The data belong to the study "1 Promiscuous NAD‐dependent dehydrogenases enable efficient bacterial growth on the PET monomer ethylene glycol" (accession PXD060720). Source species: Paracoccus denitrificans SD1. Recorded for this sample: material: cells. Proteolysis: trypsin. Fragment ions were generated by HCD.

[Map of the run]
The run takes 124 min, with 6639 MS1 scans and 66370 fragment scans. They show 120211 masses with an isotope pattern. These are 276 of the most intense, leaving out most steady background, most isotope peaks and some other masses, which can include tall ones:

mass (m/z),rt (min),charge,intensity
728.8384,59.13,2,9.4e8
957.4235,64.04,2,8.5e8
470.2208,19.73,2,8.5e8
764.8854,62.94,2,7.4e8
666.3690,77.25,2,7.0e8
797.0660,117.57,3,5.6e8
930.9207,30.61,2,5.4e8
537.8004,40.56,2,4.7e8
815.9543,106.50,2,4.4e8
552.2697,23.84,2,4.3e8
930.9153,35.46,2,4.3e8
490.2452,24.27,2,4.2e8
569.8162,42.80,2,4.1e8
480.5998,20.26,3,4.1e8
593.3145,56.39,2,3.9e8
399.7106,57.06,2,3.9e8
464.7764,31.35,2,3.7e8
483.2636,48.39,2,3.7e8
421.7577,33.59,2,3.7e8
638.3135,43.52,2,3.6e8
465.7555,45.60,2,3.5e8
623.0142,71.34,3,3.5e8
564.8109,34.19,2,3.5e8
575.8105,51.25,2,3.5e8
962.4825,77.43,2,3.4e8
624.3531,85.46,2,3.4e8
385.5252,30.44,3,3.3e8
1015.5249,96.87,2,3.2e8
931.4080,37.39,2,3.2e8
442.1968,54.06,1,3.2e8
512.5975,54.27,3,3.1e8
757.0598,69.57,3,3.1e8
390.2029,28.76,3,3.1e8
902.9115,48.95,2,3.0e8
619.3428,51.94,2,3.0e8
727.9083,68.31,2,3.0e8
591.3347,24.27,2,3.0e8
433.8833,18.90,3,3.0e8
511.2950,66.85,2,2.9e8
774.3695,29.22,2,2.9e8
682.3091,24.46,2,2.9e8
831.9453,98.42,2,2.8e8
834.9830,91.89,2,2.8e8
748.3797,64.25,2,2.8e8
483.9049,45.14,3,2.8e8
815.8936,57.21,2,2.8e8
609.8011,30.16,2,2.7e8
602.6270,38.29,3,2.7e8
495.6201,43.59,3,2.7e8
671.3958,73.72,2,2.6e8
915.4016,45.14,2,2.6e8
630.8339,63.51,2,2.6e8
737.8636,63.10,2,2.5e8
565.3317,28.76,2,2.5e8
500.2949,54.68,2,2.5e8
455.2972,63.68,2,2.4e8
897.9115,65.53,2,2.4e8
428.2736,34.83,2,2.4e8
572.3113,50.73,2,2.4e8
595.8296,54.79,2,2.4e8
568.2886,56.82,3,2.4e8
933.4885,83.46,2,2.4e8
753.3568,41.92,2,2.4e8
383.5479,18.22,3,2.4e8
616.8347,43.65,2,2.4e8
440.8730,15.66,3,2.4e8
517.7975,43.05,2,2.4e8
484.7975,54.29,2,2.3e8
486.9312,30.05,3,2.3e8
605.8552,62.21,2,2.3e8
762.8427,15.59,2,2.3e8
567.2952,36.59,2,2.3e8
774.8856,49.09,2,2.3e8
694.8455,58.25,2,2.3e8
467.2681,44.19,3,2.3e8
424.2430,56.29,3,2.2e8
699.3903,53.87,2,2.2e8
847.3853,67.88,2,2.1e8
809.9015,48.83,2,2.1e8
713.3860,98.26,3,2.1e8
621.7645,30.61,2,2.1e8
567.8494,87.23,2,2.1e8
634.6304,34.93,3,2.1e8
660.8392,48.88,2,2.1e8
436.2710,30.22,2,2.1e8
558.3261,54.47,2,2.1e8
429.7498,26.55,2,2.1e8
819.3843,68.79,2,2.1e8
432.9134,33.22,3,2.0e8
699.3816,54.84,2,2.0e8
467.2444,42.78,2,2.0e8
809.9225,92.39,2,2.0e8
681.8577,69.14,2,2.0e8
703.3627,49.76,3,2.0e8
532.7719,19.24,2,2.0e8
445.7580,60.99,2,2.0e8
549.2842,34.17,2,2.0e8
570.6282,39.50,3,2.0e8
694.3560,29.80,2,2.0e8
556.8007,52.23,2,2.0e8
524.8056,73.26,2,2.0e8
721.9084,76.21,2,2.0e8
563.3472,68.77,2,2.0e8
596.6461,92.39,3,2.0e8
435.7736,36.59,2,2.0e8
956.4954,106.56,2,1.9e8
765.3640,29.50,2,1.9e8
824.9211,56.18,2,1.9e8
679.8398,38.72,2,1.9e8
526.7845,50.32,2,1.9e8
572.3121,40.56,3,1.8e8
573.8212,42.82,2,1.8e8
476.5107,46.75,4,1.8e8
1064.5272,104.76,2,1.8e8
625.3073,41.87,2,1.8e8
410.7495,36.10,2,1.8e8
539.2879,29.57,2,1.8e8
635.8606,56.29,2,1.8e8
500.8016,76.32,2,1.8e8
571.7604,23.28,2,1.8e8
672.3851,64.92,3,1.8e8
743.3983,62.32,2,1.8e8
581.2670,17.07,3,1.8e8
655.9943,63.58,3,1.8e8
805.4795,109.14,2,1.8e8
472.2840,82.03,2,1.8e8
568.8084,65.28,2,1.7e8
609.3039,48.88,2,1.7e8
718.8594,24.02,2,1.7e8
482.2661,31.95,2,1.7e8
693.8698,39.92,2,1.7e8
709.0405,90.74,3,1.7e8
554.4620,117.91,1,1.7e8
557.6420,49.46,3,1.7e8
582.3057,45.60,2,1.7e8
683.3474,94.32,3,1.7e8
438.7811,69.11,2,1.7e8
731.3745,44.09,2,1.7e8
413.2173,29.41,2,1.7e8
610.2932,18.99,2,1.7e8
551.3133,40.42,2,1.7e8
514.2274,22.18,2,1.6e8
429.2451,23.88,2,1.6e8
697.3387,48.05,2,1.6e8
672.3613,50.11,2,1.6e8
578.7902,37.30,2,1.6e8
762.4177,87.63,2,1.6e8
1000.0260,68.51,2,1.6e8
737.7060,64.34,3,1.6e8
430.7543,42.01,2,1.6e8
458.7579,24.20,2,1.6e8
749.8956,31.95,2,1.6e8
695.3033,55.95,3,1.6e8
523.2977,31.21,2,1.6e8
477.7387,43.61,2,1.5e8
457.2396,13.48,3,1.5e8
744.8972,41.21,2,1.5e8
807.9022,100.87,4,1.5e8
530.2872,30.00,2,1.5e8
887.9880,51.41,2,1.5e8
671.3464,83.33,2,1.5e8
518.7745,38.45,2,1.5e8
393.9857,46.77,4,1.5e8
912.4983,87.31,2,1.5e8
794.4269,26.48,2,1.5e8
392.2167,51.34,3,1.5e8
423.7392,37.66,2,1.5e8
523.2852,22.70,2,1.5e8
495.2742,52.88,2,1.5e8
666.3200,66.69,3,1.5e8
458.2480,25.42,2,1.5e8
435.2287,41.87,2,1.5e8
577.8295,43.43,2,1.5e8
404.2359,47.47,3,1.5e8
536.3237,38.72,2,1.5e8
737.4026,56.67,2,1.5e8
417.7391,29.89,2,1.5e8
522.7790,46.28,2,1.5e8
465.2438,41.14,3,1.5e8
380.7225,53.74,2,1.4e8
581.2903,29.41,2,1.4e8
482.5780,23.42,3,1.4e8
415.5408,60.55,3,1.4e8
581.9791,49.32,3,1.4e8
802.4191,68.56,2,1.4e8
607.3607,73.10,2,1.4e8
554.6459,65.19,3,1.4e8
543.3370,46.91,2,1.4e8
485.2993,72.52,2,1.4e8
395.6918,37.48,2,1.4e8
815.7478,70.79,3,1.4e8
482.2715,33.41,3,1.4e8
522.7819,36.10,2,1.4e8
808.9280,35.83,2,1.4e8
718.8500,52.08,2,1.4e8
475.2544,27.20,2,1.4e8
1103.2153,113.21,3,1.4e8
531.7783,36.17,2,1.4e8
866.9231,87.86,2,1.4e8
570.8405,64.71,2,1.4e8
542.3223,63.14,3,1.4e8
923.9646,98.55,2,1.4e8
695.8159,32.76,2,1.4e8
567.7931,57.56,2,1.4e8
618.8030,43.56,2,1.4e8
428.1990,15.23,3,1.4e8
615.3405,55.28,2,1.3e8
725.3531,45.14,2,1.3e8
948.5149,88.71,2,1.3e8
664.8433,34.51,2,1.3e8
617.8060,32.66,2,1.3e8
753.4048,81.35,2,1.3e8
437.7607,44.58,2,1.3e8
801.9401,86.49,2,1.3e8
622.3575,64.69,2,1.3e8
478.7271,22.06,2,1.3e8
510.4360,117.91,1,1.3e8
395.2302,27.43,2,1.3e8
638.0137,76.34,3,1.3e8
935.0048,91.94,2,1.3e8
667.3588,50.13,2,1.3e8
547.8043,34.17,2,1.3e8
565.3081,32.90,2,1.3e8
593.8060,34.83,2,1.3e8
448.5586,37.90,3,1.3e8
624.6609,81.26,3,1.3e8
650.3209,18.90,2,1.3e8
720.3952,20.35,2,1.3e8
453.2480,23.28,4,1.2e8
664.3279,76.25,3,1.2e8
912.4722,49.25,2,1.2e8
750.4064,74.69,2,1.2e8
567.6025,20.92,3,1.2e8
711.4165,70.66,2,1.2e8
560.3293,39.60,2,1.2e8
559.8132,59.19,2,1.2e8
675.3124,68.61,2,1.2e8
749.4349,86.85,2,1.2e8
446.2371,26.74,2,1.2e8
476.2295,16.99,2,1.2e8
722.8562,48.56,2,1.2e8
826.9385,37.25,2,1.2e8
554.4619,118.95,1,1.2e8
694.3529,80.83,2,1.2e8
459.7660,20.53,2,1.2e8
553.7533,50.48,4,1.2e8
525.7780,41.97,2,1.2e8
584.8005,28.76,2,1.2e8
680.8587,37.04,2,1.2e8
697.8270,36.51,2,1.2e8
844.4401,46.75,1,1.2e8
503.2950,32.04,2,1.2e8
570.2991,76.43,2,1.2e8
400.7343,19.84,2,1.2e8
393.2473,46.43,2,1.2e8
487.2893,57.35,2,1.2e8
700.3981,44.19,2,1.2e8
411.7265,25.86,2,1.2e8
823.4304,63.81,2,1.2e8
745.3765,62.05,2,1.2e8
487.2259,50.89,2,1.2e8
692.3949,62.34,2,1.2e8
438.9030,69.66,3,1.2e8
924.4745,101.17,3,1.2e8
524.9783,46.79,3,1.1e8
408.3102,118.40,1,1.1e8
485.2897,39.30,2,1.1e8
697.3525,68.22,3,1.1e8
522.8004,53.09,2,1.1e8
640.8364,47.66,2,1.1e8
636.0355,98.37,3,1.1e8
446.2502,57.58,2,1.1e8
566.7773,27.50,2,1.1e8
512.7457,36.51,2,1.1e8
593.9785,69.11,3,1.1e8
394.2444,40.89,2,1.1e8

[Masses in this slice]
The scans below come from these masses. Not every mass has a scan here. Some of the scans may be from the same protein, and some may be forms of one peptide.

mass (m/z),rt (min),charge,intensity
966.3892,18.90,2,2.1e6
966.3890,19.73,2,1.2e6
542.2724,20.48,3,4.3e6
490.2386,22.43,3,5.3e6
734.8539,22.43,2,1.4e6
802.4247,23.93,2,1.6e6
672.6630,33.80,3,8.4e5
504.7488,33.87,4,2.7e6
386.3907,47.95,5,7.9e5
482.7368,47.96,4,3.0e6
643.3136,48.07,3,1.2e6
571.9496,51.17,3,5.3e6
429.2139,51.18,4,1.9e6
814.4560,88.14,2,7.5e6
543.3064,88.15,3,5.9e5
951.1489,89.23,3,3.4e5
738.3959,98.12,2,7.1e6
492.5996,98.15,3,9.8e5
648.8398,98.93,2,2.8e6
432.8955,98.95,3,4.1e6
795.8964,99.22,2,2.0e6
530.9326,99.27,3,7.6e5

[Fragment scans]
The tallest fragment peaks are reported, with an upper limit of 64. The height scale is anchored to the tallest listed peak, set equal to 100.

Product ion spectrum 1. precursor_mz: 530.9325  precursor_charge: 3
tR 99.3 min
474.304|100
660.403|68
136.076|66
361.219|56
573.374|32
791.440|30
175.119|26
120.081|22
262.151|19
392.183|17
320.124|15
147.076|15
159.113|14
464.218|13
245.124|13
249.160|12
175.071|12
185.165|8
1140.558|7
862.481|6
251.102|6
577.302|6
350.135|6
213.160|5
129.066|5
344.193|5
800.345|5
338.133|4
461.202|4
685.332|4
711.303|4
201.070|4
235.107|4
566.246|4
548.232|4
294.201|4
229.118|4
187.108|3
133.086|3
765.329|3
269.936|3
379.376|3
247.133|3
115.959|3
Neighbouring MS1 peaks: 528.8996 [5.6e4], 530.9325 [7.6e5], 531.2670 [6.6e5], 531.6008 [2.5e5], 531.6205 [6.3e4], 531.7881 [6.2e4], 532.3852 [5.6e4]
Fragment matches: 175.12 is y(1), 262.15 is y(2), 361.22 is y(3), 474.30 is y(4), 573.37 is y(5), 660.40 is y(6), 791.44 is y(7), 862.48 is y(8), 175.07 is b(2), 338.13 is b(3), 566.25 is b(5), 800.35 is b(7), 245.12 is y(2)-NH3, 344.19 is y(3)-NH3, 320.12 is b(3)-H2O, 548.23 is b(5)-H2O, 711.30 is b(6)-H2O, 147.08 is a(2), 159.11 is int(SV-CO), 185.17 is int(VI-CO), 187.11 is int(SV), 213.16 is int(VI), 229.12 is int(LD), 235.11 is int(YA), 251.10 is int(SY), 350.14 is int(DYA), 392.18 is int(YLD), 136.08 is immonium Y
Rank 1: SSYLDYAMSVIVSR (confidence 0.99)
Protein: DNA gyrase subunit A (gyrA, A1B8T7)

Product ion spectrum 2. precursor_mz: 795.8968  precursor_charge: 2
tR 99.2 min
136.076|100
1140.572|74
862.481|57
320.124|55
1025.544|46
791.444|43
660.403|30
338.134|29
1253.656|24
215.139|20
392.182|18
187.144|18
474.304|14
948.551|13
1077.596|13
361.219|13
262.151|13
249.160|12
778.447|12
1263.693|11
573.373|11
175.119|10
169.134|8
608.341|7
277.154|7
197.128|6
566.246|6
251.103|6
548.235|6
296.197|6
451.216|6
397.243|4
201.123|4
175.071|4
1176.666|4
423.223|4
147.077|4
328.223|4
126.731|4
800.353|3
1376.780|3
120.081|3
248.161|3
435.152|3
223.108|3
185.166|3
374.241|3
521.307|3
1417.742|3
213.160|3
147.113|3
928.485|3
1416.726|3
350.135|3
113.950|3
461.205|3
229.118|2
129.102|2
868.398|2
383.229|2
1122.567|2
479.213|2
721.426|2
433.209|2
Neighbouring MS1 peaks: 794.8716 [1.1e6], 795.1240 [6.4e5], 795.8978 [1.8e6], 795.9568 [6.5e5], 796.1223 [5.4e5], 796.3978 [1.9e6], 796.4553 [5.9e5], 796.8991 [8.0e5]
Same neutral mass as scan 1, in a different charge state and at about the same time. Shared peaks include that scan's y(1), y(2), y(3), y(4), y(5), y(6), y(7) and y(8).
Fragment matches: 175.12 is y(1), 262.15 is y(2), 361.22 is y(3), 474.30 is y(4), 573.37 is y(5), 660.40 is y(6), 791.44 is y(7), 862.48 is y(8), 1025.54 is y(9), 1140.57 is y(10), 1253.66 is y(11), 1416.73 is y(12), 175.07 is b(2), 338.13 is b(3), 451.22 is b(4), 566.25 is b(5), 800.35 is b(7), 1122.57 is y(10)-H2O, 320.12 is b(3)-H2O, 433.21 is b(4)-H2O, 548.24 is b(5)-H2O, 147.08 is a(2), 423.22 is a(4), 185.17 is int(VI-CO), 201.12 is int(LD-CO), 213.16 is int(VI), 223.11 is int(SY-CO), 229.12 is int(LD), 249.16 is int(YL-CO), 251.10 is int(SY), 277.15 is int(YL), 350.14 is int(DYA), 392.18 is int(YLD), 479.21 is int(SYLD), 136.08 is immonium Y
Rank 1: SSYLDYAMSVIVSR (confidence 0.99)
Protein: DNA gyrase subunit A (gyrA, A1B8T7)

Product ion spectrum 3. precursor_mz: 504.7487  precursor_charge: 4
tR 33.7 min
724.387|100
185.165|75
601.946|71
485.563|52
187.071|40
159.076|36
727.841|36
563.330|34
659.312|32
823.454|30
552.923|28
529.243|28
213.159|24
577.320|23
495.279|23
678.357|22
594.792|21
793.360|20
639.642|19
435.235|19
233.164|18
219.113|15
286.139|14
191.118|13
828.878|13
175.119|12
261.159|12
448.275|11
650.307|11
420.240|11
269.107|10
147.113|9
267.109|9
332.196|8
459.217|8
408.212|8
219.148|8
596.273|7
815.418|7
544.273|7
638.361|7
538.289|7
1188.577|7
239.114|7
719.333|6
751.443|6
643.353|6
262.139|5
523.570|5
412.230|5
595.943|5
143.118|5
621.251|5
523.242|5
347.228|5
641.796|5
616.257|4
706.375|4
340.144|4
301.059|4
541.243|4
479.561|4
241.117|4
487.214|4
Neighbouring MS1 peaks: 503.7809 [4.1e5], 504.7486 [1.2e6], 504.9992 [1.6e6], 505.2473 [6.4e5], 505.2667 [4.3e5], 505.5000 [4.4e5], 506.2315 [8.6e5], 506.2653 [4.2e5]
Fragment matches: 175.12 is y(1), 435.24 is y(3), 563.33 is y(4), 678.36 is y(5), 815.42 is y(6), 408.21 is y(6)^2, 1188.58 is y(10), 594.79 is y(10)^2, 659.31 is y(11)^2, 727.84 is y(12)^2, 485.56 is y(12)^3, 793.36 is y(13)^2, 529.24 is y(13)^3, 828.88 is y(14)^2, 552.92 is y(14)^3, 601.95 is y(15)^3, 639.64 is y(16)^3, 213.16 is b(2), 650.31 is y(11)-H2O^2, 719.33 is y(12)-NH3^2, 185.17 is a(2), 159.08 is int(TG), 191.12 is int(FA-CO), 219.11 is int(FA), 233.16 is int(LF-CO), 239.11 is int(TH), 261.16 is int(LF), 267.11 is int(HE), 269.11 is int(MH), 332.20 is int(LFA), 340.14 is int(AMH), 487.21 is int(FAMH)
Rank 1: VLFAMHETGNTHDKPYR (confidence 0.99)
Protein: DNA gyrase subunit A (gyrA, A1B8T7)
Probably mixed in: DAVFETTVK [z=2] - 147.11 is y(1), 187.07 is b(2), 286.14 is b(3), 347.23 is y(3), 448.28 is y(4), 577.32 is y(5), 724.39 is y(6), 823.45 is y(7)

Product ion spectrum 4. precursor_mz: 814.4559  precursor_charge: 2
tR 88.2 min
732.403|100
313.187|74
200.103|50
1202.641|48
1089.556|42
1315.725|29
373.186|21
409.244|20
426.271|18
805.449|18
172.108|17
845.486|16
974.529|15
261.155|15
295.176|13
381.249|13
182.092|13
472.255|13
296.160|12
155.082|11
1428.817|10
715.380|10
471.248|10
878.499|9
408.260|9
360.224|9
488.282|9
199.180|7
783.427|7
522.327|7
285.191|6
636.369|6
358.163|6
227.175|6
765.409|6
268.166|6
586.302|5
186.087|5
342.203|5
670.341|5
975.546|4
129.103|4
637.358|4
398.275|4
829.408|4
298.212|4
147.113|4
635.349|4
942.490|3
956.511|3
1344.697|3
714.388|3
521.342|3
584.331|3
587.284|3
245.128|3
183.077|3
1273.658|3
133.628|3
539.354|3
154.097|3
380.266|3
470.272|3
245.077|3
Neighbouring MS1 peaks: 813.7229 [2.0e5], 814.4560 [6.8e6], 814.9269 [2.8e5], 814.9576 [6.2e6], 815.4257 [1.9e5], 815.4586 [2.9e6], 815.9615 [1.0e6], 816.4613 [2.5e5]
Fragment matches: 147.11 is y(1), 261.16 is y(2), 360.22 is y(3), 488.28 is y(4), 635.35 is y(5), 732.40 is y(6), 845.49 is y(7), 974.53 is y(8), 1089.56 is y(9), 1202.64 is y(10), 1315.73 is y(11), 1428.82 is y(12), 200.10 is b(2), 313.19 is b(3), 426.27 is b(4), 539.35 is b(5), 783.43 is b(7), 129.10 is y(1)-H2O, 470.27 is y(4)-H2O, 715.38 is y(6)-NH3, 956.51 is y(8)-H2O, 182.09 is b(2)-H2O, 183.08 is b(2)-NH3, 295.18 is b(3)-H2O, 296.16 is b(3)-NH3, 408.26 is b(4)-H2O, 409.24 is b(4)-NH3, 521.34 is b(5)-H2O, 522.33 is b(5)-NH3, 636.37 is b(6)-H2O, 637.36 is b(6)-NH3, 765.41 is b(7)-H2O, 878.50 is b(8)-H2O, 975.55 is b(9)-H2O, 172.11 is a(2), 285.19 is a(3), 398.28 is a(4), 805.45 is p-H2O^2, 199.18 is int(II-CO), 227.18 is int(II), 245.08 is int(DE), 245.13 is int(PF), 298.21 is int(AII), 342.20 is int(ILD), 358.16 is int(LDE), 373.19 is int(PFQ), 471.25 is int(ILDE), 472.26 is int(PFQV), 586.30 is int(PFQVN)
Rank 1: QAIILDEIPFQVNK (confidence 0.99)
Protein: DNA gyrase subunit A (gyrA, A1B8T7)

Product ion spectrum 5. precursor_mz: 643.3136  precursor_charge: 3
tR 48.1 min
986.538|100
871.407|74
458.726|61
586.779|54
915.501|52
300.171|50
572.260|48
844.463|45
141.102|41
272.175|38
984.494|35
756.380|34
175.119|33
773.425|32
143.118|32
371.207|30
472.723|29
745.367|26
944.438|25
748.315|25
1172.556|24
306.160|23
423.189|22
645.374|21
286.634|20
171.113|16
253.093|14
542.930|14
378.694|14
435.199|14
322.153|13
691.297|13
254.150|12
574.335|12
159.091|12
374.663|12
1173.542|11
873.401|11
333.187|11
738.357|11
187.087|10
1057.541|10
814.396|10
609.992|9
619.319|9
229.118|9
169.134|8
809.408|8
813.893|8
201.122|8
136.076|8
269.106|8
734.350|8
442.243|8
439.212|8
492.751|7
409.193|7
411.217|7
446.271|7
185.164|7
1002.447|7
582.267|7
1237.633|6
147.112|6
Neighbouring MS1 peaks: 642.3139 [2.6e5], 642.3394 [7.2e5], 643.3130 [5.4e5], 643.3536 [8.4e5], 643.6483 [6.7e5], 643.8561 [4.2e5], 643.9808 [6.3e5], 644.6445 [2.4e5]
Fragment matches: 175.12 is y(1), 306.16 is y(2), 435.20 is y(3), 572.26 is y(4), 286.63 is y(4)^2, 322.15 is y(5)^2, 756.38 is y(6), 378.69 is y(6)^2, 871.41 is y(7), 984.49 is y(8), 492.75 is y(8)^2, 1237.63 is y(11), 619.32 is y(11)^2, 745.37 is y(13)^2, 813.89 is y(14)^2, 542.93 is y(14)^3, 171.11 is b(2), 439.21 is b(4), 691.30 is b(6), 748.32 is b(7), 374.66 is b(7)^2, 423.19 is b(8)^2, 944.44 is b(9), 472.72 is b(9)^2, 1172.56 is b(11), 586.78 is b(11)^2, 143.12 is a(2), 411.22 is a(4), 201.12 is int(ID-CO), 229.12 is int(ID), 253.09 is int(HD), 254.15 is int(GPV), 269.11 is int(MH), 814.40 is y(14)^2 M+1
Rank 1: AVMHHDGPVIDIAHEMR (confidence 0.99)
Protein: DNA gyrase subunit A (gyrA, A1B8T7)

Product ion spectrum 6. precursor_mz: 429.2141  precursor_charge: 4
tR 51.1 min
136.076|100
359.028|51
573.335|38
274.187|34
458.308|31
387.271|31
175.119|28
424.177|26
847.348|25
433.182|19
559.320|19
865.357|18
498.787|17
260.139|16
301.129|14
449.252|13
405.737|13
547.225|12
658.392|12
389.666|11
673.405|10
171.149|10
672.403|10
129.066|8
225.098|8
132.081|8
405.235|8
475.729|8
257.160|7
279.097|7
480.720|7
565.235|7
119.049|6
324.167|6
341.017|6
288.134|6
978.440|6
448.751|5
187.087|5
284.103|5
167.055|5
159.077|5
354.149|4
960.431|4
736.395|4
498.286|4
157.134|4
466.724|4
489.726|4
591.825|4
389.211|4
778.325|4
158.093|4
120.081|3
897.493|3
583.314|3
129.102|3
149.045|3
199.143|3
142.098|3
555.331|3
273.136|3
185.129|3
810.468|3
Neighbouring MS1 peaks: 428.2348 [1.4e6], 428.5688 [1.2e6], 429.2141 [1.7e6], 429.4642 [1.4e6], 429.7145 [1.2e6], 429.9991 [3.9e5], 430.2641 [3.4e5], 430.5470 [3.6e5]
Fragment matches: 175.12 is y(1), 274.19 is y(2), 387.27 is y(3), 458.31 is y(4), 573.34 is y(5), 736.40 is y(6), 301.13 is b(2), 354.15 is b(6)^2, 778.33 is b(7), 389.67 is b(7)^2, 865.36 is b(8), 433.18 is b(8)^2, 978.44 is b(9), 489.73 is b(9)^2, 158.09 is y(1)-NH3, 257.16 is y(2)-NH3, 847.35 is b(8)-H2O, 424.18 is b(8)-H2O^2, 960.43 is b(9)-H2O, 480.72 is b(9)-H2O^2, 273.14 is a(2), 157.13 is int(AL-CO), 159.08 is int(AS), 185.13 is int(AL), 279.10 is int(YD), 565.24 is int(PHGDAS), 136.08 is immonium Y
Rank 1: YHPHGDASIYDALVR (confidence 0.99)
Protein: DNA gyrase subunit A (gyrA, A1B8T7)

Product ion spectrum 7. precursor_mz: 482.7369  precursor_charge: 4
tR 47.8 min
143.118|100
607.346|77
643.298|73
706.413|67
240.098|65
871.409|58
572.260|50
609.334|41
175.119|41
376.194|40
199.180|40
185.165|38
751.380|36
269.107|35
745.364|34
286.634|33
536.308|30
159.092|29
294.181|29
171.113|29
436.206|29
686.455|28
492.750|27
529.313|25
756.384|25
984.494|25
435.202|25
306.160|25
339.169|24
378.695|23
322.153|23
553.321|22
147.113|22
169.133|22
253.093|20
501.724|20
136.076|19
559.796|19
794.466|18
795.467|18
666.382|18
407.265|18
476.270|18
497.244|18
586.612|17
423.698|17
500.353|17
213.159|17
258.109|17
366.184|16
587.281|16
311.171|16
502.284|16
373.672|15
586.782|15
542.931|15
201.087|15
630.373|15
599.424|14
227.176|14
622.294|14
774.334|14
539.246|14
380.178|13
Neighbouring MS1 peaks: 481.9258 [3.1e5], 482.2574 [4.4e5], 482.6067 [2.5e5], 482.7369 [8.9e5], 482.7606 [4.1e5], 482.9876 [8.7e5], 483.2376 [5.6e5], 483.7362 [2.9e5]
The same neutral mass as scan 5, in a different charge state and at about the same time. Recurring here: scan 5's y(5)^2, y(6), y(6)^2, y(7), y(8), y(8)^2, y(13)^2 and y(14)^3.
Fragment matches: 175.12 is y(1), 306.16 is y(2), 435.20 is y(3), 572.26 is y(4), 286.63 is y(4)^2, 643.30 is y(5), 322.15 is y(5)^2, 756.38 is y(6), 378.70 is y(6)^2, 871.41 is y(7), 436.21 is y(7)^2, 984.49 is y(8), 492.75 is y(8)^2, 745.36 is y(13)^2, 497.24 is y(13)^3, 542.93 is y(14)^3, 586.61 is y(15)^3, 171.11 is b(2), 586.78 is b(11)^2, 143.12 is a(2), 587.28 is b(11)^2 M+1
Rank 1: AVMHHDGPVIDIAHEMR (confidence 0.99)
Protein: DNA gyrase subunit A (gyrA, A1B8T7)

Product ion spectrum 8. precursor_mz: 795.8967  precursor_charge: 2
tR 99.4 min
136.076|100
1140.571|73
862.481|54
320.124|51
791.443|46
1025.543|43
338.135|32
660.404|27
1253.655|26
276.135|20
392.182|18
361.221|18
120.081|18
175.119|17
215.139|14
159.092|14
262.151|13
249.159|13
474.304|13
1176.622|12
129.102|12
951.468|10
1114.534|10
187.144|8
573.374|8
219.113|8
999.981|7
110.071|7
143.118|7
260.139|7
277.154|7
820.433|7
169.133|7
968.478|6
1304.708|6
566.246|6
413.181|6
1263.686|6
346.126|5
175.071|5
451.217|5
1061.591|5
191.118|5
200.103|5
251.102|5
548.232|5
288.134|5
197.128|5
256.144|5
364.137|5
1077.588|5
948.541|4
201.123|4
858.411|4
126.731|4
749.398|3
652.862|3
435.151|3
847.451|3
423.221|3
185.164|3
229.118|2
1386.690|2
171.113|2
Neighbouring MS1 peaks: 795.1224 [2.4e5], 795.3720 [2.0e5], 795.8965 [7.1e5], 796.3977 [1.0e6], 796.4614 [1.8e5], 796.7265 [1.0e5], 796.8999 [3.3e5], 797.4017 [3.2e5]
The same precursor as scan 2 and at about the same time. Recurring here: scan 2's y(4), y(5), y(6), y(7), y(8), y(9), y(10) and y(11).
Fragment matches: 175.12 is y(1), 262.15 is y(2), 361.22 is y(3), 474.30 is y(4), 573.37 is y(5), 660.40 is y(6), 791.44 is y(7), 862.48 is y(8), 1025.54 is y(9), 1140.57 is y(10), 1253.66 is y(11), 175.07 is b(2), 338.14 is b(3), 451.22 is b(4), 566.25 is b(5), 320.12 is b(3)-H2O, 548.23 is b(5)-H2O, 423.22 is a(4), 201.12 is int(LD-CO), 229.12 is int(LD), 249.16 is int(YL-CO), 251.10 is int(SY), 277.15 is int(YL), 392.18 is int(YLD), 136.08 is immonium Y
Rank 1: SSYLDYAMSVIVSR (confidence 0.99)
Protein: DNA gyrase subunit A (gyrA, A1B8T7)

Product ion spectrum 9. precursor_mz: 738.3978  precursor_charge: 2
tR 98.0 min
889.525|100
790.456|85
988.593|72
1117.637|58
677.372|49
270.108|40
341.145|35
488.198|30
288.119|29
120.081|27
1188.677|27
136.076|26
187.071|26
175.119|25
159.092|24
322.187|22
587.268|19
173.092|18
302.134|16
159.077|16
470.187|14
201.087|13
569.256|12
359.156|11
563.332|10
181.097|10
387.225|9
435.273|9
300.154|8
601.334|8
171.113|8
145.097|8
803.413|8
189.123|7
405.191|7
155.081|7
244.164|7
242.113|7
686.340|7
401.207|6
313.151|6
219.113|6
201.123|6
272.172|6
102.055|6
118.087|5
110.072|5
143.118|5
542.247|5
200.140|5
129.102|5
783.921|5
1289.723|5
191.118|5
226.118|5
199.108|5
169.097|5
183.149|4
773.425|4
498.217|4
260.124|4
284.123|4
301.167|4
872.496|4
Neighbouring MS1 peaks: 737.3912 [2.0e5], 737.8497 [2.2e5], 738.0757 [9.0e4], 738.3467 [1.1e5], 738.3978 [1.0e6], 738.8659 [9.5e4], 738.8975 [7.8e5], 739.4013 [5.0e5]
Fragment matches: 175.12 is y(1), 322.19 is y(2), 435.27 is y(3), 563.33 is y(4), 677.37 is y(5), 790.46 is y(6), 889.53 is y(7), 988.59 is y(8), 1117.64 is y(9), 1188.68 is y(10), 1289.72 is y(11), 187.07 is b(2), 288.12 is b(3), 359.16 is b(4), 488.20 is b(5), 587.27 is b(6), 686.34 is b(7), 773.43 is y(6)-NH3, 872.50 is y(7)-NH3, 270.11 is b(3)-H2O, 341.15 is b(4)-H2O, 470.19 is b(5)-H2O, 569.26 is b(6)-H2O, 159.08 is a(2), 260.12 is a(3), 145.10 is int(AT-CO), 155.08 is int(AT-H2O), 173.09 is int(AT), 201.09 is int(AE), 284.12 is int(TAE-H2O), 300.15 is int(AEV), 302.13 is int(TAE), 102.06 is immonium E, 120.08 is immonium F
Rank 1: DATAEVVLNQLFR (confidence 0.99)
Protein: DNA gyrase subunit A (gyrA, A1B8T7)

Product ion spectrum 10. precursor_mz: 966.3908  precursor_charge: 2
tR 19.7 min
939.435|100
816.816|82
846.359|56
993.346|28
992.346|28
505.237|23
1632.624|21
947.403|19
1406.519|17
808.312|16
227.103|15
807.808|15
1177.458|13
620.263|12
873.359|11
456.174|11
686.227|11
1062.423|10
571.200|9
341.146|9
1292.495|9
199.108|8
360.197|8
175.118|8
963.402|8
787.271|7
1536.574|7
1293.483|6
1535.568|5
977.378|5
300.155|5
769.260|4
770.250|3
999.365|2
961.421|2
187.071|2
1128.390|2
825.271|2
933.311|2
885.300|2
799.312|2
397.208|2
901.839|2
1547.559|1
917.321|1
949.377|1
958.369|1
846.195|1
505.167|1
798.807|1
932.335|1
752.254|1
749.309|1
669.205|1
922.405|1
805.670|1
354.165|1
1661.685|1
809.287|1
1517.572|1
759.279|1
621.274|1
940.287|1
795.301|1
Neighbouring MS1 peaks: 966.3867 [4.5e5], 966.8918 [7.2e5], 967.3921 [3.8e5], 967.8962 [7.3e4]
Fragment matches: 175.12 is y(1), 505.24 is y(5), 620.26 is y(6), 749.31 is y(7), 846.36 is y(8), 947.40 is y(9), 1062.42 is y(10), 1177.46 is y(11), 1292.50 is y(12), 1406.52 is y(13), 1535.57 is y(14), 1632.62 is y(15), 816.82 is y(15)^2, 873.36 is y(16)^2, 187.07 is b(2), 300.16 is b(3), 397.21 is b(4), 1517.57 is y(14)-H2O, 759.28 is y(14)-H2O^2, 807.81 is y(15)-H2O^2, 808.31 is y(15)-NH3^2, 199.11 is int(TP), 227.10 is int(PE), 341.15 is int(PEN), 456.17 is int(PEND), 571.20 is int(PENDD), 686.23 is int(PENDDD), 1536.57 is y(14) M+1
Rank 1: ADIPENDDDTPEN(+0.98)GGSER (confidence 0.99)
Protein: DNA gyrase subunit A (gyrA, A1B8T7)

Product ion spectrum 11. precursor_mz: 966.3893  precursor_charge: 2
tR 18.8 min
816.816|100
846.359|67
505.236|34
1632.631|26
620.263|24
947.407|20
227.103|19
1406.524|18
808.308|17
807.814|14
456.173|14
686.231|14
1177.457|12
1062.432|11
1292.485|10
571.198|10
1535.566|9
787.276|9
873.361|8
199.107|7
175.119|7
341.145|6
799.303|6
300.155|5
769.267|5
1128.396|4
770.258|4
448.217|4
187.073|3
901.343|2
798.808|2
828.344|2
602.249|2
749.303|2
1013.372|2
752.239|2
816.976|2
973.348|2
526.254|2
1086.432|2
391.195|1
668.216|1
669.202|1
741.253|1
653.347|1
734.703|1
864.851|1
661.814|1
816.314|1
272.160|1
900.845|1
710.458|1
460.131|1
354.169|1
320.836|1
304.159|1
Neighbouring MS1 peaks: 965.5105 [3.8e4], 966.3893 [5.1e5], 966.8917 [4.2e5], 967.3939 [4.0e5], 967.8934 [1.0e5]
The same precursor as scan 10. Shared peaks include that scan's y(10), y(11), y(12), y(13), y(14), y(15), y(15)^2 and y(16)^2.
Fragment matches: 175.12 is y(1), 304.16 is y(2), 391.20 is y(3), 448.22 is y(4), 505.24 is y(5), 620.26 is y(6), 749.30 is y(7), 846.36 is y(8), 947.41 is y(9), 1062.43 is y(10), 1177.46 is y(11), 1292.49 is y(12), 1406.52 is y(13), 1535.57 is y(14), 1632.63 is y(15), 816.82 is y(15)^2, 873.36 is y(16)^2, 187.07 is b(2), 300.16 is b(3), 526.25 is b(5), 1086.43 is b(10), 602.25 is y(6)-H2O, 828.34 is y(8)-H2O, 807.81 is y(15)-H2O^2, 808.31 is y(15)-NH3^2, 864.85 is y(16)-NH3^2, 272.16 is a(3), 199.11 is int(TP), 227.10 is int(PE), 341.15 is int(PEN), 456.17 is int(PEND), 460.13 is int(NDDD), 571.20 is int(PENDD), 686.23 is int(PENDDD)
Rank 1: ADIPENDDDTPEN(+0.98)GGSER (confidence 0.99)
Protein: DNA gyrase subunit A (gyrA, A1B8T7)

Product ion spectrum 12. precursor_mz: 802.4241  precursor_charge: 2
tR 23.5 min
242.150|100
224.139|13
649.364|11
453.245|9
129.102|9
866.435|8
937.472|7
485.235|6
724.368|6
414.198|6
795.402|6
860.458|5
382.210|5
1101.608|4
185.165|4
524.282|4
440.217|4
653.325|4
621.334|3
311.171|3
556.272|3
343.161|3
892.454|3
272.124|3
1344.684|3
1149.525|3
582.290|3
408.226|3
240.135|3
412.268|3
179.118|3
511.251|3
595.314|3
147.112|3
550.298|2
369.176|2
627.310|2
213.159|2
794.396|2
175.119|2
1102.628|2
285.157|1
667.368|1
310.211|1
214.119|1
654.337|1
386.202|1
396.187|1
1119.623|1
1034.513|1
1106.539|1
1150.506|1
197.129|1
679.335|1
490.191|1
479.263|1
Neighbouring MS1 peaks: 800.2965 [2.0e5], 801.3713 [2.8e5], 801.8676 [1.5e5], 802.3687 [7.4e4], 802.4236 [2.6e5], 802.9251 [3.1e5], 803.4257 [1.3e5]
Fragment matches: no ion series assigned
Rank 1: none found

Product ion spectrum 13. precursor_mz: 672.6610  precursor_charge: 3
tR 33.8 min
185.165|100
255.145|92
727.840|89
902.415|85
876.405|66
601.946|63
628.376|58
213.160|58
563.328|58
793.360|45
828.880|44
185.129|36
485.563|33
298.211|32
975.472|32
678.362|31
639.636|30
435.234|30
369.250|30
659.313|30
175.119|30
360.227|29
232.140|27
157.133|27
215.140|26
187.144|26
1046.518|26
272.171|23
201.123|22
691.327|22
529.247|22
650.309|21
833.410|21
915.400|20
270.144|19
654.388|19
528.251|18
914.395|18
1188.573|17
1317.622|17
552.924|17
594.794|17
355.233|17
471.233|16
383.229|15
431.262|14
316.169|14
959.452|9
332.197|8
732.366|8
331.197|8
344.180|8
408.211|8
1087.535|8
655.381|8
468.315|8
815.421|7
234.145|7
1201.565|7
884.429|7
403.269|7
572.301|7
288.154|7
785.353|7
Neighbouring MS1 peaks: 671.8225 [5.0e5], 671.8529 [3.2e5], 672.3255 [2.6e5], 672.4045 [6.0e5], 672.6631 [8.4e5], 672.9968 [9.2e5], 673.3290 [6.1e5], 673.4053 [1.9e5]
The same neutral mass as scan 3, at another charge and at about the same time. The peaks in common include scan 3's y(10)^2, y(11)^2, y(12)^2, y(13)^2, y(14)^2, y(14)^3, y(15)^3 and y(16)^3.
Fragment matches: 175.12 is y(1), 435.23 is y(3), 563.33 is y(4), 678.36 is y(5), 815.42 is y(6), 408.21 is y(6)^2, 1087.54 is y(9), 1188.57 is y(10), 594.79 is y(10)^2, 1317.62 is y(11), 659.31 is y(11)^2, 727.84 is y(12)^2, 793.36 is y(13)^2, 828.88 is y(14)^2, 552.92 is y(14)^3, 902.42 is y(15)^2, 601.95 is y(15)^3, 639.64 is y(16)^3, 213.16 is b(2), 360.23 is b(3), 431.26 is b(4), 1201.57 is b(11), 650.31 is y(11)-H2O^2, 185.17 is a(2), 403.27 is a(4), 332.20 is int(LFA)
Rank 1: VLFAMHETGNTHDKPYR (confidence 0.98)
Protein: DNA gyrase subunit A (gyrA, A1B8T7)
Probably mixed in: ALLAVGQGSESPSK [z=2] - 185.13 is b(2), 234.15 is y(2), 298.21 is b(3), 331.20 is y(3), 369.25 is b(4), 468.32 is b(5), 691.33 is y(7), 876.41 is y(9), 975.47 is y(10)

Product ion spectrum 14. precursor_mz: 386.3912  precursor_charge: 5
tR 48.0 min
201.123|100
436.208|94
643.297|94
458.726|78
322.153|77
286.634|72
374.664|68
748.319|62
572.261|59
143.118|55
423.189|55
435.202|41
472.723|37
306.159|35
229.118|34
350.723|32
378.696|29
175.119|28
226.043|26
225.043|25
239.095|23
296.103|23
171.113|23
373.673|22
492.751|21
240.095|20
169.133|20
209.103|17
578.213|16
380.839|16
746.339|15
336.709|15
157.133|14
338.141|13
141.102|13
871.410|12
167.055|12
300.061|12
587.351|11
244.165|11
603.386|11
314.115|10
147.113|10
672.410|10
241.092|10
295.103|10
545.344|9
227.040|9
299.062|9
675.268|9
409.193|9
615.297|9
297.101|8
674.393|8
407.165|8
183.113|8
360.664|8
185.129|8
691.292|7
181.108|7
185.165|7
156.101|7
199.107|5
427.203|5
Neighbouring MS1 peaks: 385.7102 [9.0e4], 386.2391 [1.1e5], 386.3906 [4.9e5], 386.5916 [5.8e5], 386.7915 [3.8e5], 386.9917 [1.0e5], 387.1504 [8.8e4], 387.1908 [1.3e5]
The same neutral mass as scan 5, at another charge and at about the same time. Recurring here: scan 5's y(2), y(3), y(4), y(4)^2, y(5)^2, y(6)^2, y(7) and y(8)^2.
Fragment matches: 175.12 is y(1), 306.16 is y(2), 435.20 is y(3), 572.26 is y(4), 286.63 is y(4)^2, 643.30 is y(5), 322.15 is y(5)^2, 378.70 is y(6)^2, 871.41 is y(7), 436.21 is y(7)^2, 492.75 is y(8)^2, 171.11 is b(2), 691.29 is b(6), 748.32 is b(7), 374.66 is b(7)^2, 423.19 is b(8)^2, 472.72 is b(9)^2, 427.20 is y(7)-H2O^2, 143.12 is a(2), 157.13 is int(IA-CO), 181.11 is int(AH-CO), 185.13 is int(IA), 201.12 is int(ID-CO), 209.10 is int(AH), 229.12 is int(ID), 407.17 is int(HDGP)
Rank 1: AVMHHDGPVIDIAHEMR (confidence 0.99)
Protein: DNA gyrase subunit A (gyrA, A1B8T7)

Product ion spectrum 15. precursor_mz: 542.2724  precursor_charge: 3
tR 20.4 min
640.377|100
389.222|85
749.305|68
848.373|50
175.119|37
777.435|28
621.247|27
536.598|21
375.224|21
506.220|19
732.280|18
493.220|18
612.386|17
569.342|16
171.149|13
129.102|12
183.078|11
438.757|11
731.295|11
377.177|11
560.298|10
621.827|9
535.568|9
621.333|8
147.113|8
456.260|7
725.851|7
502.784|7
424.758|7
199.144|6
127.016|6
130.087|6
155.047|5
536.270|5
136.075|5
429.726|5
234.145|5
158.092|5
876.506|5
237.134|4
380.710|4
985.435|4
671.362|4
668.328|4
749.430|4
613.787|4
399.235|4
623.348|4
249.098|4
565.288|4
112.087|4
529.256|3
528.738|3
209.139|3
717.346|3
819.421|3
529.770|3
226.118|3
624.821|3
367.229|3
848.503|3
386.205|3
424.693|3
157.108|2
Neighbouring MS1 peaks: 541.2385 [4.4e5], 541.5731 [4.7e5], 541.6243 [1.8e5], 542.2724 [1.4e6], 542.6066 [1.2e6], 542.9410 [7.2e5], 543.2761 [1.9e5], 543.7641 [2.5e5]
Fragment matches: 175.12 is y(1), 377.18 is y(3), 506.22 is y(4), 621.25 is y(5), 749.31 is y(6), 848.37 is y(7), 424.69 is y(7)^2, 985.44 is y(8), 493.22 is y(8)^2, 528.74 is y(9)^2, 613.79 is y(11)^2, 399.24 is b(3), 456.26 is b(4), 569.34 is b(5), 640.38 is b(6), 777.44 is b(7), 389.22 is b(7)^2, 876.51 is b(8), 438.76 is b(8)^2, 502.78 is b(9)^2, 560.30 is b(10)^2, 624.82 is b(11)^2, 725.85 is b(13)^2, 157.11 is y(1)-H2O, 158.09 is y(1)-NH3, 731.30 is y(6)-H2O, 732.28 is y(6)-NH3, 623.35 is b(6)-NH3, 380.71 is b(7)-NH3^2, 612.39 is a(6), 536.27 is p-H2O^3, 536.60 is p-NH3^3, 209.14 is int(HV-CO), 237.13 is int(HV), 112.09 is immonium R-NH3
Rank 1: RIEGIAHVQDESDR (confidence 0.99)
Protein: DNA gyrase subunit A (gyrA, A1B8T7)

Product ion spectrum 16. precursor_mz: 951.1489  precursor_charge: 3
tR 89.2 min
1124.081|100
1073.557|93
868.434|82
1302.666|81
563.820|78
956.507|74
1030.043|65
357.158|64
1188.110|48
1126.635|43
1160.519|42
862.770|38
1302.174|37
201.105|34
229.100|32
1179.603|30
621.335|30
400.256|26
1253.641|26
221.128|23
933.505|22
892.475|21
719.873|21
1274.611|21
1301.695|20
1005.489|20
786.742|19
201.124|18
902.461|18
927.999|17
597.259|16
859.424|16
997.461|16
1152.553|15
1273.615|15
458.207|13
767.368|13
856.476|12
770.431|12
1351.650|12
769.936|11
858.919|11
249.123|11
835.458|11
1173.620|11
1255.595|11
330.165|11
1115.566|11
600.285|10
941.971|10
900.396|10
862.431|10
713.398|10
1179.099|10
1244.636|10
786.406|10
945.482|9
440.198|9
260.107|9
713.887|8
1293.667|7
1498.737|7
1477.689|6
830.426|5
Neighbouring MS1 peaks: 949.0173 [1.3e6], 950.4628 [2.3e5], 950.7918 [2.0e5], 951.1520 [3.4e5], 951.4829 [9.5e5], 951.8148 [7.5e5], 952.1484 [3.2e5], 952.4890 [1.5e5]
Fragment matches: 1126.64 is y(10), 563.82 is y(10)^2, 621.34 is y(11)^2, 713.40 is y(13)^2, 769.94 is y(14)^2, 835.46 is y(15)^2, 892.48 is y(16)^2, 928.00 is y(17)^2, 956.51 is y(18)^2, 1030.04 is y(19)^2, 1073.56 is y(20)^2, 1124.08 is y(21)^2, 1188.11 is y(22)^2, 1253.64 is y(23)^2, 249.12 is b(2), 1115.57 is y(21)-NH3^2, 1179.10 is y(22)-H2O^2, 1179.60 is y(22)-NH3^2, 1244.64 is y(23)-H2O^2, 1273.62 is b(24)-H2O^2, 221.13 is a(2), 945.48 is p-NH3^3, 201.11 is int(PM-CO), 229.10 is int(PM), 260.11 is int(MQ), 357.16 is int(PMQ), 458.21 is int(TPMQ), 770.43 is y(14)^2 M+1
Rank 1: FTPMQTSFGANMLALN(+0.98)GGRPEQLTLR (confidence 0.99)
Protein: DNA gyrase subunit A (gyrA, A1B8T7)

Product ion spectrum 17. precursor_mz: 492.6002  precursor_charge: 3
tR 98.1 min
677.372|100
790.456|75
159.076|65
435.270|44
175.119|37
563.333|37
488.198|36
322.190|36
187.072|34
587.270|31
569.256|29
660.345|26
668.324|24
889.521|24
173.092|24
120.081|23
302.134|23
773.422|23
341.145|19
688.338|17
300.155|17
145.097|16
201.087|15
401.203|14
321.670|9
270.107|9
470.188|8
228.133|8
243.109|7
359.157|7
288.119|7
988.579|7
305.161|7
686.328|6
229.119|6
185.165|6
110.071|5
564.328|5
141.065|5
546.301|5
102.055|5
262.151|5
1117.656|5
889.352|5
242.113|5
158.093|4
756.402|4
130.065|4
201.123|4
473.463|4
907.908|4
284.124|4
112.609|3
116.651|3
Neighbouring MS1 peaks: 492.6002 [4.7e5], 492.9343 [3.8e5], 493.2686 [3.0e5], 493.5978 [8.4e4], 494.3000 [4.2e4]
The same neutral mass as scan 9, at another charge and at about the same time. Recurring here: that scan's y(2), y(3), y(4), y(5), y(6), y(7), y(8) and y(9).
Fragment matches: 175.12 is y(1), 322.19 is y(2), 435.27 is y(3), 563.33 is y(4), 677.37 is y(5), 790.46 is y(6), 889.52 is y(7), 988.58 is y(8), 1117.66 is y(9), 187.07 is b(2), 288.12 is b(3), 359.16 is b(4), 488.20 is b(5), 587.27 is b(6), 686.33 is b(7), 158.09 is y(1)-NH3, 305.16 is y(2)-NH3, 546.30 is y(4)-NH3, 660.35 is y(5)-NH3, 773.42 is y(6)-NH3, 270.11 is b(3)-H2O, 341.15 is b(4)-H2O, 470.19 is b(5)-H2O, 569.26 is b(6)-H2O, 668.32 is b(7)-H2O, 159.08 is a(2), 145.10 is int(AT-CO), 173.09 is int(AT), 201.09 is int(AE), 201.12 is int(EV-CO), 228.13 is int(LN), 229.12 is int(EV), 243.11 is int(NQ), 284.12 is int(TAE-H2O), 300.16 is int(AEV), 302.13 is int(TAE), 401.20 is int(TAEV), 102.06 is immonium E, 120.08 is immonium F
Rank 1: DATAEVVLNQLFR (confidence 0.99)
Protein: DNA gyrase subunit A (gyrA, A1B8T7)

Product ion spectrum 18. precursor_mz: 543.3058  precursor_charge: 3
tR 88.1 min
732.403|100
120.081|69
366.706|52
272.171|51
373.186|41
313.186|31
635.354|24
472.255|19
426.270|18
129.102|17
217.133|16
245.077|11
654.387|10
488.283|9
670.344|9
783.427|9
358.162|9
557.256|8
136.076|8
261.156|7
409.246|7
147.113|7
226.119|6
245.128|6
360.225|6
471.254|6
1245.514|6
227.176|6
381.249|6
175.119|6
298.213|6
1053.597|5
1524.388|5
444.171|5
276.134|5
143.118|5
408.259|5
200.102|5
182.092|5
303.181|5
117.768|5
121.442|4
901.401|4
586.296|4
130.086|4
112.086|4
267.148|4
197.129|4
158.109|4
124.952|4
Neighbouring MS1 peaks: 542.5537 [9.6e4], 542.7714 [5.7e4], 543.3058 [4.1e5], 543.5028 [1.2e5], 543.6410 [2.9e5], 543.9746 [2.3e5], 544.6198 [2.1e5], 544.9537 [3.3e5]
Same neutral mass as scan 4, in a different charge state and at about the same time. Shared peaks include scan 4's b(4), b(7), y(1), y(2), y(3), y(4), y(5) and y(6).
Fragment matches: 147.11 is y(1), 261.16 is y(2), 360.23 is y(3), 488.28 is y(4), 635.35 is y(5), 732.40 is y(6), 366.71 is y(6)^2, 200.10 is b(2), 313.19 is b(3), 426.27 is b(4), 654.39 is b(6), 783.43 is b(7), 129.10 is y(1)-H2O, 130.09 is y(1)-NH3, 471.25 is y(4)-NH3, 182.09 is b(2)-H2O, 408.26 is b(4)-H2O, 409.25 is b(4)-NH3, 217.13 is int(PF-CO), 227.18 is int(II), 245.08 is int(DE), 245.13 is int(PF), 276.13 is int(FQ), 298.21 is int(AII), 358.16 is int(LDE), 373.19 is int(PFQ), 472.26 is int(PFQV), 586.30 is int(PFQVN), 120.08 is immonium F
Rank 1: QAIILDEIPFQVNK (confidence 0.99)
Protein: DNA gyrase subunit A (gyrA, A1B8T7)

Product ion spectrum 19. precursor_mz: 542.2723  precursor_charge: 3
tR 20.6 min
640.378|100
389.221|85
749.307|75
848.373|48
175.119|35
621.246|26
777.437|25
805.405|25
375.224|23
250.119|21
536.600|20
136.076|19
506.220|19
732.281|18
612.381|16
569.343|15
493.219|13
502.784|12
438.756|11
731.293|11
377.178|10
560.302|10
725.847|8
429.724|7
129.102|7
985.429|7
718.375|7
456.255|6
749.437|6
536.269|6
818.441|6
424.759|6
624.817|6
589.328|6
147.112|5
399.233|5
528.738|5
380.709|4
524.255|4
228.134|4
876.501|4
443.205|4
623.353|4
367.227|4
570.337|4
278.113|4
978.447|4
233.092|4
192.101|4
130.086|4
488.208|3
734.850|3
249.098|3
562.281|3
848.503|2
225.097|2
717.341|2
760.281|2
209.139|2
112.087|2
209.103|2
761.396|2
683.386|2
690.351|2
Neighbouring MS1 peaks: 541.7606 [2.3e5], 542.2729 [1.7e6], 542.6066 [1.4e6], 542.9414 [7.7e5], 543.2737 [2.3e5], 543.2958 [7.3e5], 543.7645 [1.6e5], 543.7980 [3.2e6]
The same precursor as scan 15 and at about the same time. Shared peaks include scan 15's y(3), y(4), y(5), y(6), y(7), y(8), y(8)^2 and y(9)^2.
Fragment matches: 175.12 is y(1), 377.18 is y(3), 506.22 is y(4), 621.25 is y(5), 749.31 is y(6), 848.37 is y(7), 985.43 is y(8), 493.22 is y(8)^2, 528.74 is y(9)^2, 734.85 is y(13)^2, 399.23 is b(3), 456.26 is b(4), 569.34 is b(5), 640.38 is b(6), 777.44 is b(7), 389.22 is b(7)^2, 876.50 is b(8), 438.76 is b(8)^2, 502.78 is b(9)^2, 560.30 is b(10)^2, 624.82 is b(11)^2, 725.85 is b(13)^2, 488.21 is y(4)-H2O, 731.29 is y(6)-H2O, 732.28 is y(6)-NH3, 623.35 is b(6)-NH3, 380.71 is b(7)-NH3^2, 717.34 is b(13)-NH3^2, 612.38 is a(6), 749.44 is a(7), 848.50 is a(8), 536.27 is p-H2O^3, 536.60 is p-NH3^3, 209.10 is int(AH), 228.13 is int(VQ), 112.09 is immonium R-NH3
Rank 1: RIEGIAHVQDESDR (confidence 0.99)
Protein: DNA gyrase subunit A (gyrA, A1B8T7)

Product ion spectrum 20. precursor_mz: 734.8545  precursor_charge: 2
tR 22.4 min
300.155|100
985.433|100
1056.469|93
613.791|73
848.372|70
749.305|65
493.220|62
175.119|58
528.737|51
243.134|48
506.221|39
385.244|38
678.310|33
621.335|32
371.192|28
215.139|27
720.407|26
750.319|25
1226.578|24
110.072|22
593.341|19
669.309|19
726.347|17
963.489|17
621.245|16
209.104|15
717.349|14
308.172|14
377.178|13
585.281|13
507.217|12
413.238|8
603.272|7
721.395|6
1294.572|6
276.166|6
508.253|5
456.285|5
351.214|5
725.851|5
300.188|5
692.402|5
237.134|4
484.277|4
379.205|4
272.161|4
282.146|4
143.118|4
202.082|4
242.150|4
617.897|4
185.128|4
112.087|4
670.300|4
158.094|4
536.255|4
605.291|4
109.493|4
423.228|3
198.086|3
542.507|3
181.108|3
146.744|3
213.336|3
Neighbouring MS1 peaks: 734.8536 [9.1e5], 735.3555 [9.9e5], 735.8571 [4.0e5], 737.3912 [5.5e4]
Compared with scan 19, this peptide measures about 156.10 Da lighter. Shared peaks include scan 19's y(3), y(4), y(5), y(6), y(7), y(8), y(8)^2 and y(9)^2. Moved by the same mass: scan 19's b(3) to 243.13 (b(2) here), b(4) to 300.16 (b(3) here), b(5) to 413.24 (b(4) here), b(6) to 484.28 (b(5) here), b(7) to 621.34 (b(6) here).
Fragment matches: 175.12 is y(1), 377.18 is y(3), 506.22 is y(4), 621.25 is y(5), 749.31 is y(6), 848.37 is y(7), 985.43 is y(8), 493.22 is y(8)^2, 1056.47 is y(9), 528.74 is y(9)^2, 585.28 is y(10)^2, 1226.58 is y(11), 613.79 is y(11)^2, 678.31 is y(12)^2, 243.13 is b(2), 300.16 is b(3), 413.24 is b(4), 484.28 is b(5), 621.34 is b(6), 720.41 is b(7), 963.49 is b(9), 158.09 is y(1)-NH3, 669.31 is y(12)-H2O^2, 282.15 is b(3)-H2O, 215.14 is a(2), 272.16 is a(3), 385.24 is a(4), 456.29 is a(5), 593.34 is a(6), 725.85 is p-H2O^2, 726.35 is p-NH3^2, 181.11 is int(AH-CO), 185.13 is int(IA), 209.10 is int(AH), 237.13 is int(HV), 242.15 is int(GIA), 308.17 is int(AHV), 371.19 is int(EGIA), 379.21 is int(GIAH), 110.07 is immonium H, 112.09 is immonium R-NH3
Rank 1: IEGIAHVQDESDR (confidence 0.99)
Protein: DNA gyrase subunit A (gyrA, A1B8T7)

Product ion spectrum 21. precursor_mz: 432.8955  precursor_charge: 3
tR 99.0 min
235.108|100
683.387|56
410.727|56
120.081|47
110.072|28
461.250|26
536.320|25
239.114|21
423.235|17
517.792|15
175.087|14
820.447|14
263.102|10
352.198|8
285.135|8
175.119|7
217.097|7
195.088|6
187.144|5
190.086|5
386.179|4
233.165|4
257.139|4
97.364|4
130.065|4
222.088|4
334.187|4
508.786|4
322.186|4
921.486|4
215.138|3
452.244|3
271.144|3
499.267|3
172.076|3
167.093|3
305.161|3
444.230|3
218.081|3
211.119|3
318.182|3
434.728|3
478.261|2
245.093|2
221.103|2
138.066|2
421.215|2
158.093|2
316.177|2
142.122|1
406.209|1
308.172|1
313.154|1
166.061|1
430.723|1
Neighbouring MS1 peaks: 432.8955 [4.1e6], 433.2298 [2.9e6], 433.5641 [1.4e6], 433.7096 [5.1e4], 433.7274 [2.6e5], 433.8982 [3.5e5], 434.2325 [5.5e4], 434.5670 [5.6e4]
Fragment matches: 175.12 is y(1), 322.19 is y(2), 423.24 is y(3), 536.32 is y(4), 683.39 is y(5), 820.45 is y(6), 410.73 is y(6)^2, 921.49 is y(7), 461.25 is y(7)^2, 517.79 is y(8)^2, 263.10 is b(2), 158.09 is y(1)-NH3, 305.16 is y(2)-NH3, 406.21 is y(3)-NH3, 452.24 is y(7)-H2O^2, 508.79 is y(8)-H2O^2, 245.09 is b(2)-H2O, 235.11 is a(2), 187.14 is int(LT-CO), 211.12 is int(TH-CO), 215.14 is int(LT), 221.10 is int(TH-H2O), 239.11 is int(TH), 257.14 is int(HF-CO), 285.14 is int(HF), 334.19 is int(LTH-H2O), 352.20 is int(LTH), 386.18 is int(THF), 499.27 is int(FLTH), 110.07 is immonium H, 120.08 is immonium F
Rank 1: DFLTHFLTFR (confidence 0.99)
Protein: DNA gyrase subunit A (gyrA, A1B8T7)

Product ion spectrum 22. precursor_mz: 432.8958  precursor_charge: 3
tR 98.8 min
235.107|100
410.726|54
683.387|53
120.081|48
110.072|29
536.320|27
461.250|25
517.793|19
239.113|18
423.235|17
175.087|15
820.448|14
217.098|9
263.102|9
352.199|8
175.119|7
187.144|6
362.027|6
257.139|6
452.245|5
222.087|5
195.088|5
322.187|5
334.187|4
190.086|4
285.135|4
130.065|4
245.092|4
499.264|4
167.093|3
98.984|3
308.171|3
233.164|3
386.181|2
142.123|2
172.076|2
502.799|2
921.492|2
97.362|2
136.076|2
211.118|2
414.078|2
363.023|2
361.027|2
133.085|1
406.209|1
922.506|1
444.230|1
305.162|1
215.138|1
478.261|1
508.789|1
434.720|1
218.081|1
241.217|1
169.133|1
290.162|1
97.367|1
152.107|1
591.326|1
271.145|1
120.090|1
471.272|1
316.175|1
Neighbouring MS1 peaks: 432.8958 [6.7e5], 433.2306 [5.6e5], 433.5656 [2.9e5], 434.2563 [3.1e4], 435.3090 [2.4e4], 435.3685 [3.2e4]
Same precursor as scan 21 and at about the same time. Shared peaks include that scan's y(3), y(4), y(5), y(6), y(6)^2, y(7), y(7)^2 and y(8)^2.
Fragment matches: 175.12 is y(1), 322.19 is y(2), 423.24 is y(3), 536.32 is y(4), 683.39 is y(5), 820.45 is y(6), 410.73 is y(6)^2, 921.49 is y(7), 461.25 is y(7)^2, 517.79 is y(8)^2, 591.33 is y(9)^2, 263.10 is b(2), 305.16 is y(2)-NH3, 406.21 is y(3)-NH3, 452.25 is y(7)-H2O^2, 508.79 is y(8)-H2O^2, 245.09 is b(2)-H2O, 235.11 is a(2), 187.14 is int(LT-CO), 211.12 is int(TH-CO), 215.14 is int(LT), 239.11 is int(TH), 257.14 is int(HF-CO), 285.14 is int(HF), 334.19 is int(LTH-H2O), 352.20 is int(LTH), 386.18 is int(THF), 499.26 is int(FLTH), 110.07 is immonium H, 120.08 is immonium F
Rank 1: DFLTHFLTFR (confidence 0.99)
Protein: DNA gyrase subunit A (gyrA, A1B8T7)

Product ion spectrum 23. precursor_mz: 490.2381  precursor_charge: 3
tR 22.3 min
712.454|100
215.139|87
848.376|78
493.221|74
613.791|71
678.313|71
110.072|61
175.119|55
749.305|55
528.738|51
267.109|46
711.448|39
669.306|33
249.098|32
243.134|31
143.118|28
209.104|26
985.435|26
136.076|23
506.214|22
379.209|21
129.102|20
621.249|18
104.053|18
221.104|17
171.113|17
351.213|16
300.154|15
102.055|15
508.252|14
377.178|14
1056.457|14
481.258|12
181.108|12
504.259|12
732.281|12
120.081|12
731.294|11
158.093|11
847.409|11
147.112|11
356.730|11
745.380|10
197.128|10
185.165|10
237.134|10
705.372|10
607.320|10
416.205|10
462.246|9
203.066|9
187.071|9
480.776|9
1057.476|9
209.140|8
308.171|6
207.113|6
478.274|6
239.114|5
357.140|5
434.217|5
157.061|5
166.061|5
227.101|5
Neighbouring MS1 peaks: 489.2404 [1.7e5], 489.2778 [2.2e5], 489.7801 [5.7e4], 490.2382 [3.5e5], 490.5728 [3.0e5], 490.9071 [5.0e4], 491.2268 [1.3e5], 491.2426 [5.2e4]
Same neutral mass as scan 20, at another charge and at about the same time. Shared peaks include scan 20's y(5), y(6), y(7), y(8), y(8)^2, y(9)^2, y(11)^2 and y(12)^2.
Fragment matches: 175.12 is y(1), 377.18 is y(3), 621.25 is y(5), 749.31 is y(6), 848.38 is y(7), 985.44 is y(8), 493.22 is y(8)^2, 528.74 is y(9)^2, 613.79 is y(11)^2, 678.31 is y(12)^2, 243.13 is b(2), 300.15 is b(3), 158.09 is y(1)-NH3, 731.29 is y(6)-H2O, 732.28 is y(6)-NH3, 669.31 is y(12)-H2O^2, 215.14 is a(2), 143.12 is int(GI-CO), 171.11 is int(GI), 181.11 is int(AH-CO), 187.07 is int(EG), 203.07 is int(SD), 209.10 is int(AH), 209.14 is int(HV-CO), 237.13 is int(HV), 308.17 is int(AHV), 379.21 is int(GIAH), 102.06 is immonium E, 110.07 is immonium H
Rank 1: IEGIAHVQDESDR (confidence 0.99)
Protein: DNA gyrase subunit A (gyrA, A1B8T7)

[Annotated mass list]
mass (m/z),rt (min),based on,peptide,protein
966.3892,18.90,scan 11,ADIPENDDDTPEN(+0.98)GGSER,gyrA
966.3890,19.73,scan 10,ADIPENDDDTPEN(+0.98)GGSER,gyrA
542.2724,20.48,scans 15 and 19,RIEGIAHVQDESDR,gyrA
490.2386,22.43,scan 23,IEGIAHVQDESDR,gyrA
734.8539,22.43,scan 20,IEGIAHVQDESDR,gyrA
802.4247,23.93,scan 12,unlabelled,-
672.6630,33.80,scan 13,VLFAMHETGNTHDKPYR,gyrA
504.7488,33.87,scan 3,VLFAMHETGNTHDKPYR,gyrA
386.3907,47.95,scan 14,AVMHHDGPVIDIAHEMR,gyrA
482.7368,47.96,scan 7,AVMHHDGPVIDIAHEMR,gyrA
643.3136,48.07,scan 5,AVMHHDGPVIDIAHEMR,gyrA
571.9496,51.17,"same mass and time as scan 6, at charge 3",YHPHGDASIYDALVR,gyrA
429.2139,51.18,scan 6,YHPHGDASIYDALVR,gyrA
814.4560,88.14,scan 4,QAIILDEIPFQVNK,gyrA
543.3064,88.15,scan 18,QAIILDEIPFQVNK,gyrA
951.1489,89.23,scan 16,FTPMQTSFGANMLALN(+0.98)GGRPEQLTLR,gyrA
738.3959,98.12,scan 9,DATAEVVLNQLFR,gyrA
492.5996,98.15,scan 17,DATAEVVLNQLFR,gyrA
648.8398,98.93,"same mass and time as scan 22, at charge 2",DFLTHFLTFR,gyrA
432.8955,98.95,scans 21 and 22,DFLTHFLTFR,gyrA
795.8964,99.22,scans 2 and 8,SSYLDYAMSVIVSR,gyrA
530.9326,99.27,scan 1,SSYLDYAMSVIVSR,gyrA

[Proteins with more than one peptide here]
- Scans 1, 2, 3, 4, 5, 6, 7, 8, 9, 10, 11, 13, 14, 15, 16, 17, 18, 19, 20, 21, 22 and 23: 11 peptides of DNA gyrase subunit A (gyrA, A1B8T7). These scans cover residues 2-50, 66-82, 95-109, 274-287, 302-315 and 327-375 of its 913 residues.